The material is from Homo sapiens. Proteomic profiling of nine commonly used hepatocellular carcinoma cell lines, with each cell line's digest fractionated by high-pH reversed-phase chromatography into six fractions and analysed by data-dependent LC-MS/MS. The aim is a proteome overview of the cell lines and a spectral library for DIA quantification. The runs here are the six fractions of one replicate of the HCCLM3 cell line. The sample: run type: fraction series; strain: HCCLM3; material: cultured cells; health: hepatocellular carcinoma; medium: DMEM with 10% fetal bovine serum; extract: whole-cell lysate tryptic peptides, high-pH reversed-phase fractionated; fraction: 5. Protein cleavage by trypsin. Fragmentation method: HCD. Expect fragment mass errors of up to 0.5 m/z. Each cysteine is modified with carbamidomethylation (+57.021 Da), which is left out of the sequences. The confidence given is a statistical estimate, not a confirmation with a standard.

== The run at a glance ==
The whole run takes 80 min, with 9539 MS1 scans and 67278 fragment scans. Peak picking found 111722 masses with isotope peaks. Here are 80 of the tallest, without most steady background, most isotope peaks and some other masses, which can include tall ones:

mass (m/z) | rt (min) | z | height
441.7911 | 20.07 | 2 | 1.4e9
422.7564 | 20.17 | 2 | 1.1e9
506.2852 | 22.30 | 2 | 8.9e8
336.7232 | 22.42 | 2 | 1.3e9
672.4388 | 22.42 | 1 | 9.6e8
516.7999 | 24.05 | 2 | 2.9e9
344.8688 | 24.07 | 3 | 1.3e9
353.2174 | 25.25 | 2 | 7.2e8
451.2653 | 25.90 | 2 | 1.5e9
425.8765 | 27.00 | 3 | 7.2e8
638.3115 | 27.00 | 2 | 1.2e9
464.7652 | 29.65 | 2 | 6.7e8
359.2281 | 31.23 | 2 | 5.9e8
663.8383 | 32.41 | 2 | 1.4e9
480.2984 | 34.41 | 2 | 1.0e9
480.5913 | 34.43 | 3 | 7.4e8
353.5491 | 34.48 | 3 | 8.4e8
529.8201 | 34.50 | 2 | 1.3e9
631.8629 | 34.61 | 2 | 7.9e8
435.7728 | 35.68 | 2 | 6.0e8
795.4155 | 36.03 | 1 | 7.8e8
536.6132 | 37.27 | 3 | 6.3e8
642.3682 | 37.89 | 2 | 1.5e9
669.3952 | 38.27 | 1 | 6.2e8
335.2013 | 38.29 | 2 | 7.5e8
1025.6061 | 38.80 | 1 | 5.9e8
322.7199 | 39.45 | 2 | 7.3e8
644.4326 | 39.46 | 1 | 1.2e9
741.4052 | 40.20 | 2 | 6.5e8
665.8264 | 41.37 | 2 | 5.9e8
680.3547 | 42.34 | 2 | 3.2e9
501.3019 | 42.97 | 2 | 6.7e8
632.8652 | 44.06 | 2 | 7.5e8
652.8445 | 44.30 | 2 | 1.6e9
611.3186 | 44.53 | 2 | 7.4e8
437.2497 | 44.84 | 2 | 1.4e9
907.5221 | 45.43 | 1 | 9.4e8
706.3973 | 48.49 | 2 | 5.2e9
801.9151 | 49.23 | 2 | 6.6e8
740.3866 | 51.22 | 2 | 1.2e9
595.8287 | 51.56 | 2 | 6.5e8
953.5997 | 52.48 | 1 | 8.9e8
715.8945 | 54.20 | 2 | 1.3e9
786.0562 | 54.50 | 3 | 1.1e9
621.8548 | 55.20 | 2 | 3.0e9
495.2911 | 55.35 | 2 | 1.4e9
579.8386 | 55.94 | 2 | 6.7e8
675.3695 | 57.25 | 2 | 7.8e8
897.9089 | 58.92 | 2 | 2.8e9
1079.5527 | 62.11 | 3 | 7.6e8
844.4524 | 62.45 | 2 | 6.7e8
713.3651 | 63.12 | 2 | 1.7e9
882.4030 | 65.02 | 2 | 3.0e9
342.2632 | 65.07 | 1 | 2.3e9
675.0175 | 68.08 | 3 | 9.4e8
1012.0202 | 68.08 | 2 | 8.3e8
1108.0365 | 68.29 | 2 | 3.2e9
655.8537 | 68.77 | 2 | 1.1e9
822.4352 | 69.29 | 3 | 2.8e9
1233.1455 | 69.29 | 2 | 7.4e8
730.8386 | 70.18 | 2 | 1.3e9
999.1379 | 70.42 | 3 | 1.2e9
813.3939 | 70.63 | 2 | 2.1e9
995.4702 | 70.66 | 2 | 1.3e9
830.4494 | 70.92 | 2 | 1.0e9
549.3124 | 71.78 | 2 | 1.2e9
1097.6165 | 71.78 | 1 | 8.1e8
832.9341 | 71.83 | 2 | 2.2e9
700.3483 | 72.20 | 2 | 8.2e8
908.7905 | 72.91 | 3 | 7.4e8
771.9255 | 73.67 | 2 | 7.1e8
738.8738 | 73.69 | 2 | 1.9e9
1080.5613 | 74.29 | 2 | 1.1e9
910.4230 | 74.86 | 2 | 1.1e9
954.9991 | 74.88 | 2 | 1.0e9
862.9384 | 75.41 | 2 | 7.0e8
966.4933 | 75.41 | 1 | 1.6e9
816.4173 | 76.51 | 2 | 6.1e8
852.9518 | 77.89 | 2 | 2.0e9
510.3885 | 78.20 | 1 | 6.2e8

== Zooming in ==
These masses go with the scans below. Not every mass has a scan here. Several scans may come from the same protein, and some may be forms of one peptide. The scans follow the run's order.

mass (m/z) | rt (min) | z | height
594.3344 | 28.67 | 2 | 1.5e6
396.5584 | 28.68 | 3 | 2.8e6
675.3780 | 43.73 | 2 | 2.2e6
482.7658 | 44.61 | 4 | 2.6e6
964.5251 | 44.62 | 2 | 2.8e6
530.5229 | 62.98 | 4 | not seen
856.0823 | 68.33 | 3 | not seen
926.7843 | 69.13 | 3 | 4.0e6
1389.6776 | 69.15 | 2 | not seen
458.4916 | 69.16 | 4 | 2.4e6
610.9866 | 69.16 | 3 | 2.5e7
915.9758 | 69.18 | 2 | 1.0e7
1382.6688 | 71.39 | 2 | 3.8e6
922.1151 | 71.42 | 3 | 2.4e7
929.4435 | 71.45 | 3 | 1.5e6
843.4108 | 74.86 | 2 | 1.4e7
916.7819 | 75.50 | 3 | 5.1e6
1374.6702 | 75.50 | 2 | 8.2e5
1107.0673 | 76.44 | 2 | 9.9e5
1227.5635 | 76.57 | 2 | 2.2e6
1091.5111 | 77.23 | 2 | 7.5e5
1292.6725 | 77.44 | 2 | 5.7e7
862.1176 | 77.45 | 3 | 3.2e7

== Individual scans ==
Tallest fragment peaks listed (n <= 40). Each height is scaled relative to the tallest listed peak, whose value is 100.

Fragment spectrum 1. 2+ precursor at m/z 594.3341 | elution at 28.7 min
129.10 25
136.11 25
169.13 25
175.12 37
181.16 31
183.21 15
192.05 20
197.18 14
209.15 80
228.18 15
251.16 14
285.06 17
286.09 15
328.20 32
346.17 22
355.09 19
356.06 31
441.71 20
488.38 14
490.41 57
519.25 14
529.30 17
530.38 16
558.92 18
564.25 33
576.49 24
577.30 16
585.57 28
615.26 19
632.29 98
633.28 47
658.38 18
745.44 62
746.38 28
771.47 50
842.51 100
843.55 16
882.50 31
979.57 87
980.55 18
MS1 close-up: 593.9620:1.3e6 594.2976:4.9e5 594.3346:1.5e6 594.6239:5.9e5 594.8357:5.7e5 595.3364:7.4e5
Rank 1: AHHALEQLIR (confidence 0.99)
Annotation:
mz,ion
175.12,y1
529.30,y4
658.38,y5
771.47,y6
842.51,y7
979.57,y8
490.41,y8++
558.92,y9++
209.15,b2
346.17,b3
328.20,b3-H2O
882.50,b8-H2O
181.16,a2
585.57,p-H2O++
843.55,y7 iso1
980.55,y8 iso1

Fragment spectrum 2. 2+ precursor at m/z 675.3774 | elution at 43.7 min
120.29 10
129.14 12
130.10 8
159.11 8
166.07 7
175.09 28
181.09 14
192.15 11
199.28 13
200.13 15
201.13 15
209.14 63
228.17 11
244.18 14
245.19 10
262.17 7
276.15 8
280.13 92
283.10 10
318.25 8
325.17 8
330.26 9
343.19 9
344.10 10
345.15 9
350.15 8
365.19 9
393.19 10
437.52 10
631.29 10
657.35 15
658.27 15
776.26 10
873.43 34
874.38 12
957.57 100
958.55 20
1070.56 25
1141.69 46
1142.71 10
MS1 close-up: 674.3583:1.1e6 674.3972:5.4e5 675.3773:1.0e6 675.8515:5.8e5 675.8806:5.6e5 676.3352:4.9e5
Rank 1: AHALPTTLGALER (confidence 0.90)
Annotation:
mz,ion
175.09,y1
658.27,y6
957.57,y9
1070.56,y10
1141.69,y11
209.14,b2
280.13,b3
393.19,b4
262.17,b3-H2O
181.09,a2
365.19,a4
958.55,y9 iso1
1142.71,y11 iso1

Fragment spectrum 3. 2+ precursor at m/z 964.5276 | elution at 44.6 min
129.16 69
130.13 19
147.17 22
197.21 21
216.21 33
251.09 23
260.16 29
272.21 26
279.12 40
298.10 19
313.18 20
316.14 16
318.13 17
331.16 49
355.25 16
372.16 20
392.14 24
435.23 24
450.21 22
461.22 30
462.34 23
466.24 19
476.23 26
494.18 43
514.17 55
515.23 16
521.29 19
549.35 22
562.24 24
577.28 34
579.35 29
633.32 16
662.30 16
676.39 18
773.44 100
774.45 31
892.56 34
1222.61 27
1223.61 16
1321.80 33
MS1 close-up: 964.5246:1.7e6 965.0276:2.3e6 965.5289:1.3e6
Rank 1: SKDYIVALQHPVTTDIK (confidence 0.99)
Annotation:
mz,ion
147.17,y1
260.16,y2
577.28,y5
676.39,y6
773.44,y7
1222.61,y11
1321.80,y12
216.21,b2
331.16,b3
494.18,b4
129.16,y1-H2O
313.18,b3-H2O
466.24,a4
579.35,a5
476.23,y4 or b4-H2O
774.45,y7 iso1
1223.61,y11 iso1

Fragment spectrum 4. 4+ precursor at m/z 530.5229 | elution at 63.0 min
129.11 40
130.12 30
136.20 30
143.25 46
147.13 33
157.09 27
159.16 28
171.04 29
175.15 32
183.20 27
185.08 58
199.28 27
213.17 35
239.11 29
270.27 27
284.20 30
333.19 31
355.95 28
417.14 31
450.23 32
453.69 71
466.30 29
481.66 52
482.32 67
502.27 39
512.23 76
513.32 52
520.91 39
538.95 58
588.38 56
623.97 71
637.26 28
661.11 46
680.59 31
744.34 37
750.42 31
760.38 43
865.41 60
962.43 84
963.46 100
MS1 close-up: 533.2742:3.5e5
Rank 1: CKNEEVLAVLGHELGHWK (confidence 0.99)
Annotation:
mz,ion
147.13,y1
333.19,y2
963.46,y8
482.32,y8++
538.95,y9++
588.38,y10++
623.97,y11++
680.59,y12++
661.11,b5
760.38,b6
129.11,y1-H2O
159.16,immonium W

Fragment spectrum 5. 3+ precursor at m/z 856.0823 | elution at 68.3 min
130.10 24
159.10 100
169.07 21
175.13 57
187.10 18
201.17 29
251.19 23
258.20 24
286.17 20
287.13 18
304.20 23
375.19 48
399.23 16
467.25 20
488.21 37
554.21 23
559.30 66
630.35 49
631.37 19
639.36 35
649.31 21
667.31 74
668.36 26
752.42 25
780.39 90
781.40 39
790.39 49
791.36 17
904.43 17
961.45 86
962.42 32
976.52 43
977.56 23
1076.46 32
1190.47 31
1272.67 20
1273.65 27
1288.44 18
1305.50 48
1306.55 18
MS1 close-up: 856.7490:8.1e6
Rank 1: LSDTLHLPVWVDNDGNCAALAER (confidence 0.99)
Annotation:
mz,ion
175.13,y1
304.20,y2
375.19,y3
488.21,y4
559.30,y5
630.35,y6
790.39,y7
904.43,y8
961.45,y9
1076.46,y10
1190.47,y11
1305.50,y12
201.17,b2
667.31,b6
780.39,b7
976.52,b9
286.17,y2-H2O
399.23,b4-H2O
649.31,b6-H2O
639.36,a6
752.42,a7
159.10,immonium W
668.36,b6 iso1
781.40,b7 iso1
791.36,y7 iso1
962.42,y9 iso1
977.56,b9 iso1
1306.55,y12 iso1

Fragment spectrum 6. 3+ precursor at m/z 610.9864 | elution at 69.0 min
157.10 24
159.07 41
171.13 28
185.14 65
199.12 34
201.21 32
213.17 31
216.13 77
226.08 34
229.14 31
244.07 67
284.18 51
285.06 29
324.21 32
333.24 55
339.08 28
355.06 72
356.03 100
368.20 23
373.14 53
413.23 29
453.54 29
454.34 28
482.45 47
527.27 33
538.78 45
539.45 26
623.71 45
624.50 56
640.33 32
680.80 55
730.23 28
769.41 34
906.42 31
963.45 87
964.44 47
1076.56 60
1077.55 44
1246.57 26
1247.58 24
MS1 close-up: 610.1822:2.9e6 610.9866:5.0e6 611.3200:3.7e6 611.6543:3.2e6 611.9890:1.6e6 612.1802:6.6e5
Relative to scan 4, the neutral mass is about 288.13 Da lighter. Recurring here: that scan's y2, y8, y8++, y9++, y11++ and y12++. Shifted by that mass: that scan's b5 to 373.14 (b3 here).
Rank 1: NEEVLAVLGHELGHWK (confidence 0.99)
Annotation:
mz,ion
333.24,y2
527.27,y4
640.33,y5
769.41,y6
906.42,y7
963.45,y8
482.45,y8++
1076.56,y9
538.78,y9++
1246.57,y11
623.71,y11++
680.80,y12++
730.23,y13++
244.07,b2
373.14,b3
226.08,b2-H2O
216.13,a2
159.07,immonium W
964.44,y8 iso1
1077.55,y9 iso1
1247.58,y11 iso1

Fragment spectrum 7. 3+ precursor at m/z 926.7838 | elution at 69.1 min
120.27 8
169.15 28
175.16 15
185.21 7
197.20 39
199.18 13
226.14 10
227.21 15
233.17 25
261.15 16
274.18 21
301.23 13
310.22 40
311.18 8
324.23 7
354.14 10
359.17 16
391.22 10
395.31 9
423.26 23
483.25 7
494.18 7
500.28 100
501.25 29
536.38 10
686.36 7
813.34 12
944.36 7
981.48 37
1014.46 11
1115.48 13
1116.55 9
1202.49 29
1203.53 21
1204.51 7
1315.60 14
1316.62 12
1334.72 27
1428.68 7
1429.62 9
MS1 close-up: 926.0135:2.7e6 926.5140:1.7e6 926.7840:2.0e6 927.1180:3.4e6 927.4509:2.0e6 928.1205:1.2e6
Rank 1: FLVEDYCFADLAPQKPAPPLDTDR (confidence 0.90)
Annotation:
mz,ion
175.16,y1
391.22,y3
310.22,y5++
359.17,y6++
813.34,y7
981.48,y9
1334.72,y12
261.15,b2
233.17,a2

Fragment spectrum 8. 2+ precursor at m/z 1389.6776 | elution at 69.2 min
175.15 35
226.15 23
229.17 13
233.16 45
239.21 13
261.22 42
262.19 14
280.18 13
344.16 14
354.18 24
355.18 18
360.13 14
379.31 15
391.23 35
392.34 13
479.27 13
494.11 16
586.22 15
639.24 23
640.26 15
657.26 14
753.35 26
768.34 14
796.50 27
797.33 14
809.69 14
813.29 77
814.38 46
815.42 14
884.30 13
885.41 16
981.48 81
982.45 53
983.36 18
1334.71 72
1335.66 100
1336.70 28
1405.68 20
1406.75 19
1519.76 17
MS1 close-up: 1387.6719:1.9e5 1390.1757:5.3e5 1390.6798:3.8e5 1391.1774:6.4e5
Same neutral mass as scan 7, in a different charge state and at about the same time. Recurring here: that scan's b2, y1, y3, y7, y9 and y12.
Rank 1: FLVEDYCFADLAPQKPAPPLDTDR (confidence 0.90)
Annotation:
mz,ion
175.15,y1
391.23,y3
813.29,y7
884.30,y8
981.48,y9
1334.71,y12
1405.68,y13
261.22,b2
360.13,b3
586.22,b5-H2O
233.16,a2
392.34,y3 iso1
814.38,y7 iso1
982.45,y9 iso1
1406.75,y13 iso1

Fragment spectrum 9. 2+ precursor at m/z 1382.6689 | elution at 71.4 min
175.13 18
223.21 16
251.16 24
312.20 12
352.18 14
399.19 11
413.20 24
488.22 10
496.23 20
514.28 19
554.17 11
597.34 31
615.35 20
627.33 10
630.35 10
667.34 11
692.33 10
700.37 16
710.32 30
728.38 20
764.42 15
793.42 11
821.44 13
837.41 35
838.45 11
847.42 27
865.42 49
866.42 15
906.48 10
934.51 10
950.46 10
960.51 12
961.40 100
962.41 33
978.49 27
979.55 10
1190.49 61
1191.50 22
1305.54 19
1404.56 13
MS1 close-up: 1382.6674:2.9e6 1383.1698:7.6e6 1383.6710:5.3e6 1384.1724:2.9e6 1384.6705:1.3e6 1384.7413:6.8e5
Relative to scan 5, the neutral mass is about 198.10 Da heavier. Recurring here: scan 5's y1, y4, y6, y9, y11 and y12. Moved by the same mass: that scan's b2 to 399.19 (b4 here), b6 to 865.42 (b8 here), b7 to 978.49 (b9 here).
Rank 1: TPLSDTLHLPVWVDNDGNCAALAER (confidence 0.99)
Annotation:
mz,ion
175.13,y1
488.22,y4
630.35,y6
961.40,y9
1190.49,y11
1305.54,y12
1404.56,y13
312.20,b3
399.19,b4
514.28,b5
615.35,b6
728.38,b7
865.42,b8
978.49,b9
496.23,b5-H2O
597.34,b6-H2O
710.32,b7-H2O
847.42,b8-H2O
960.51,b9-H2O
700.37,a7
837.41,a8
950.46,y17++ or a9
866.42,b8 iso1
962.41,y9 iso1
979.55,b9 iso1
1191.50,y11 iso1

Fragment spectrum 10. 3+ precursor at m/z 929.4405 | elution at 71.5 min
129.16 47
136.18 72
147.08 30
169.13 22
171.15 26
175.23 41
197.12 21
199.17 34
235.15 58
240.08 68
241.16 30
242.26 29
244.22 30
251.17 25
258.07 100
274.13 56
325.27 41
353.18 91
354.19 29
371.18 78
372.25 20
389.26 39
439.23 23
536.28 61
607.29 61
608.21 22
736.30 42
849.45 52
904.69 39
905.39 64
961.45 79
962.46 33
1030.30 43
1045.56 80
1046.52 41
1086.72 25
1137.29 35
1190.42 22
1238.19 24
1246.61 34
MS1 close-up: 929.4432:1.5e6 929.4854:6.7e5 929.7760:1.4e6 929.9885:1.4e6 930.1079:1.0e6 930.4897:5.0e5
Rank 1: TPLSDTLHLPVWVDNDGNCAALAER with a sodium ion in place of a proton (+21.982 Da); the site is not settled (confidence 0.40); else something else (confidence 0.60)
Annotation:
mz,ion
175.23,y1
961.45,y9
1190.42,y11
905.39,y16++
1030.30,y18++
1086.72,y19++
1137.29,y20++
1238.19,y22++
199.17,b2
171.15,a2
962.46,y9 iso1

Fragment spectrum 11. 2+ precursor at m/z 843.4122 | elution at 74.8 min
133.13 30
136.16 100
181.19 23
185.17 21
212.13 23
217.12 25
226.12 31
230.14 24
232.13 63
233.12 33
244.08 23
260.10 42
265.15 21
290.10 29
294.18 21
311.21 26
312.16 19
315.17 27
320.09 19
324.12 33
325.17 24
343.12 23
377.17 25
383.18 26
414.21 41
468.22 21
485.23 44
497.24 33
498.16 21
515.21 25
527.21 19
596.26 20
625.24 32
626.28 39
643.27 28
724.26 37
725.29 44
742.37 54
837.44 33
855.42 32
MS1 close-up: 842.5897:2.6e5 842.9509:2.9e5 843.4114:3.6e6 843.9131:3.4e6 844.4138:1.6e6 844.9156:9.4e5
Rank 1: QTVADQVLVGSYCVF (confidence 0.90)
Annotation:
mz,ion
265.15,y2
230.14,b2
515.21,b5
643.27,b6
742.37,b7
855.42,b8
212.13,b2-H2O
311.21,b3-H2O
383.18,b4-NH3
497.24,b5-H2O
625.24,b6-H2O
626.28,b6-NH3
724.26,b7-H2O
837.44,b8-H2O
136.16,immonium Y

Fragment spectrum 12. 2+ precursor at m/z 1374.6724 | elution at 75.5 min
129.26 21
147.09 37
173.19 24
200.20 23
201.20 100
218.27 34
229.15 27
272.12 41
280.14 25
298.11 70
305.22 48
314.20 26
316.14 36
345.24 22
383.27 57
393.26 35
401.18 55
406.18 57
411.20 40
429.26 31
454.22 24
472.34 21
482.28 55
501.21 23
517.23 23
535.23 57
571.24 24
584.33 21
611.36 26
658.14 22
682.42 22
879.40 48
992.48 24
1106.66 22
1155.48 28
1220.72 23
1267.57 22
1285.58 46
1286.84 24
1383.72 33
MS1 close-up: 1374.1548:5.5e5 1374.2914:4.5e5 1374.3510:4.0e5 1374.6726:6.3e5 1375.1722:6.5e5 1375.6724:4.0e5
Rank 1: EVSLAEAQSLAEHYDILCAIETSAK (confidence 0.99)
Annotation:
mz,ion
147.09,y1
218.27,y2
305.22,y3
406.18,y4
535.23,y5
879.40,y8
992.48,y9
1220.72,y11
1383.72,y12
229.15,b2
316.14,b3
429.26,b4
200.20,y2-H2O
517.23,y5-H2O
298.11,b3-H2O
411.20,b4-H2O
482.28,b5-H2O
611.36,b6-H2O
682.42,b7-H2O
201.20,a2
401.18,a4
472.34,a5

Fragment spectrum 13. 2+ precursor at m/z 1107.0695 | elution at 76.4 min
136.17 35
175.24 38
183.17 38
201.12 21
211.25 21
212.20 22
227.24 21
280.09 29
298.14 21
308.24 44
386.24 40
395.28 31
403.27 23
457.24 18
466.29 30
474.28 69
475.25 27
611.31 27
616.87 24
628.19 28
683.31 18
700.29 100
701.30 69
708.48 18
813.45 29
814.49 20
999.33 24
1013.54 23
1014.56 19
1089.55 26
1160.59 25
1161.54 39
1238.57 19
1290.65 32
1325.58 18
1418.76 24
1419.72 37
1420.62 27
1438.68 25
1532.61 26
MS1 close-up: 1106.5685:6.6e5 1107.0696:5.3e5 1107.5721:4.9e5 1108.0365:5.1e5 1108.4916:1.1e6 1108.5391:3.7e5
Rank 1: GASPPISAIEEFSIIPEAPMR with an M+1 precursor (confidence 0.90)
Annotation:
mz,ion
175.24,y1
403.27,y3
474.28,y4
700.29,y6
813.45,y7
1013.54,y9
1160.59,y10
1418.76,y12
999.33,y18++
386.24,y3-NH3
457.24,y4-NH3
683.31,y6-NH3
475.25,y4 iso1
814.49,y7 iso1

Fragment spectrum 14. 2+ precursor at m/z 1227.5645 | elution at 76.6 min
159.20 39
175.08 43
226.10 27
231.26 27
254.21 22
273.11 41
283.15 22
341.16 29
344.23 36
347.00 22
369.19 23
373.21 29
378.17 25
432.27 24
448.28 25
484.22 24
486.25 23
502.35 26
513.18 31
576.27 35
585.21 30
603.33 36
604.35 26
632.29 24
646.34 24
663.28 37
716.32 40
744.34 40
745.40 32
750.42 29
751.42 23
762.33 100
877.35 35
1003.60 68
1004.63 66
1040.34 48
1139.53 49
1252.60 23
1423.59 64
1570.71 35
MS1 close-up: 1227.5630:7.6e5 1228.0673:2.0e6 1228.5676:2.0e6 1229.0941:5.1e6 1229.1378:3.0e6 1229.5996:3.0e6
Rank 1: TGNAGEWCLMESDPGVFTELIK (confidence 0.90)
Annotation:
mz,ion
502.35,y4
603.33,y5
750.42,y6
1003.60,y9
273.11,b3
344.23,b4
716.32,b7
513.18,b6-NH3
373.21,y3 or a5

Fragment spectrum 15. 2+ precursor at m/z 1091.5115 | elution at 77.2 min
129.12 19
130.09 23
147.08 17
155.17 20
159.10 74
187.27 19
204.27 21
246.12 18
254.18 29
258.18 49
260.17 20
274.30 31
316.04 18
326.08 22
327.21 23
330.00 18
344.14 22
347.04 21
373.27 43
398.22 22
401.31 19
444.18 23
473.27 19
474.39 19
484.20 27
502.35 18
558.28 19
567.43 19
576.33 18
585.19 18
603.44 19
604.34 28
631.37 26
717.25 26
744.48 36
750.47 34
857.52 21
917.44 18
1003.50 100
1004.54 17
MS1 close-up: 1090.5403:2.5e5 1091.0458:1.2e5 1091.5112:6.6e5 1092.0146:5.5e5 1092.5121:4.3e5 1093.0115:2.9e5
Compared with scan 14, this peptide measures about 272.11 Da lighter. The peaks in common include scan 14's y4, y6 and y9. Moved by the same mass: that scan's b7 to 444.18 (b4 here).
Rank 1: AGEWCLMESDPGVFTELIK (confidence 0.99)
Annotation:
mz,ion
147.08,y1
260.17,y2
373.27,y3
502.35,y4
750.47,y6
1003.50,y9
258.18,b3
444.18,b4
604.34,b5
717.25,b6
130.09,y1-NH3
129.12,b2 or y1-H2O
603.44,y5 or y11++
159.10,immonium W
1004.54,y9 iso1

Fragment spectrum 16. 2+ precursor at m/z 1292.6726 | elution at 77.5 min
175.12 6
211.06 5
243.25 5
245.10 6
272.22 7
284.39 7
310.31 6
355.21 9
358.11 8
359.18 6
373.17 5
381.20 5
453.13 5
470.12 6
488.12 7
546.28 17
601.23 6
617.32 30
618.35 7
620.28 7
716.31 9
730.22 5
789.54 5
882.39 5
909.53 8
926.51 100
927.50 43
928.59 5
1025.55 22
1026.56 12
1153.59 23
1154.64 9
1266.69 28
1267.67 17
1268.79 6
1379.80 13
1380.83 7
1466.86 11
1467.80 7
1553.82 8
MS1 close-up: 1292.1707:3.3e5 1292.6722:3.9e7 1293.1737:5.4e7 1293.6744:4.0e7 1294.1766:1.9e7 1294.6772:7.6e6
Rank 1: TSIEDQDELSSLLQVPLVAGTVNR (confidence 0.99)
Annotation:
mz,ion
175.12,y1
617.32,y6
716.31,y7
926.51,y9
1025.55,y10
1153.59,y11
1266.69,y12
1379.80,y13
1466.86,y14
1553.82,y15
272.22,y2-NH3
909.53,y9-NH3
546.28,y5 or b5
618.35,y6 iso1
927.50,y9 iso1
1026.56,y10 iso1
1154.64,y11 iso1
1267.67,y12 iso1
1380.83,y13 iso1
1467.80,y14 iso1

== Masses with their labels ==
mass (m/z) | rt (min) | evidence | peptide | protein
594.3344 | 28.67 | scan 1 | AHHALEQLIR | ARHGEF5
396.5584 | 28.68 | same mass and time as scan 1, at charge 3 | AHHALEQLIR | ARHGEF5
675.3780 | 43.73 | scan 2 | AHALPTTLGALER | COLGALT1
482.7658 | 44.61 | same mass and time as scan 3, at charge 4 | SKDYIVALQHPVTTDIK | GNE
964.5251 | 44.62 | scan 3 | SKDYIVALQHPVTTDIK | GNE
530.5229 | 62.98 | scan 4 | CKNEEVLAVLGHELGHWK | ZMPSTE24
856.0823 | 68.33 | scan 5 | LSDTLHLPVWVDNDGNCAALAER | GNE
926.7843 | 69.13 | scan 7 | FLVEDYCFADLAPQKPAPPLDTDR | POLD2
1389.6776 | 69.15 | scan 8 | FLVEDYCFADLAPQKPAPPLDTDR | POLD2
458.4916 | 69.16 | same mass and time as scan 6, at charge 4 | NEEVLAVLGHELGHWK | ZMPSTE24
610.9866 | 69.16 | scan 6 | NEEVLAVLGHELGHWK | ZMPSTE24
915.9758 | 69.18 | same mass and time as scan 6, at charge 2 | NEEVLAVLGHELGHWK | ZMPSTE24
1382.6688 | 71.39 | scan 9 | TPLSDTLHLPVWVDNDGNCAALAER | GNE
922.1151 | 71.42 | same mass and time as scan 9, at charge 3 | TPLSDTLHLPVWVDNDGNCAALAER | GNE
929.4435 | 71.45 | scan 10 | TPLSDTLHLPVWVDNDGNCAALAER, carrying a sodium ion in place of a proton (+21.982 Da) at an undetermined site (only a guess) | GNE, if the peptide is right
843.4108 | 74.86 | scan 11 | QTVADQVLVGSYCVF | EIF6
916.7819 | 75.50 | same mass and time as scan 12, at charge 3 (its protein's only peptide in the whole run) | EVSLAEAQSLAEHYDILCAIETSAK | RAB43 (rests on one peptide)
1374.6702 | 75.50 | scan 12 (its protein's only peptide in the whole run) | EVSLAEAQSLAEHYDILCAIETSAK | RAB43 (rests on one peptide)
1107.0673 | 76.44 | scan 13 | GASPPISAIEEFSIIPEAPMR with an M+1 precursor | ARHGEF5 (or a close relative)
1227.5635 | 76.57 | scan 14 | TGNAGEWCLMESDPGVFTELIK | UCHL5
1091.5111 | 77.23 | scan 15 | AGEWCLMESDPGVFTELIK | UCHL5
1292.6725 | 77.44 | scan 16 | TSIEDQDELSSLLQVPLVAGTVNR | EIF6
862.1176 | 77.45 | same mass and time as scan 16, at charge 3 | TSIEDQDELSSLLQVPLVAGTVNR | EIF6

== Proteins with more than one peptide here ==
- Scans 1 and 13: 2 peptides of Rho guanine nucleotide exchange factor 5 (ARHGEF5, Q12774). These scans cover residues 9-29 and 1344-1353 of its 1597 residues. 1 of the peptides could also come from a close relative.
- Scans 3, 5 and 9: 3 peptides of Bifunctional UDP-N-acetylglucosamine 2-epimerase/N-acetylmannosamine kinase (GNE, Q9Y223). These scans cover residues 211-227 and 502-526 of its 722 residues. Scan 10 may belong here too.
- Scans 4 and 6: 2 peptides of CAAX prenyl protease 1 homolog (ZMPSTE24, O75844). These scans cover residues 324-341 of its 475 residues.
- Scans 11 and 16: 2 peptides of Eukaryotic translation initiation factor 6 (EIF6, P56537). These scans cover residues 140-154 and 165-188 of its 245 residues.
- Scans 14 and 15: 2 peptides of Ubiquitin carboxyl-terminal hydrolase isozyme L5 (UCHL5, Q9Y5K5). These scans cover residues 2-23 of its 329 residues.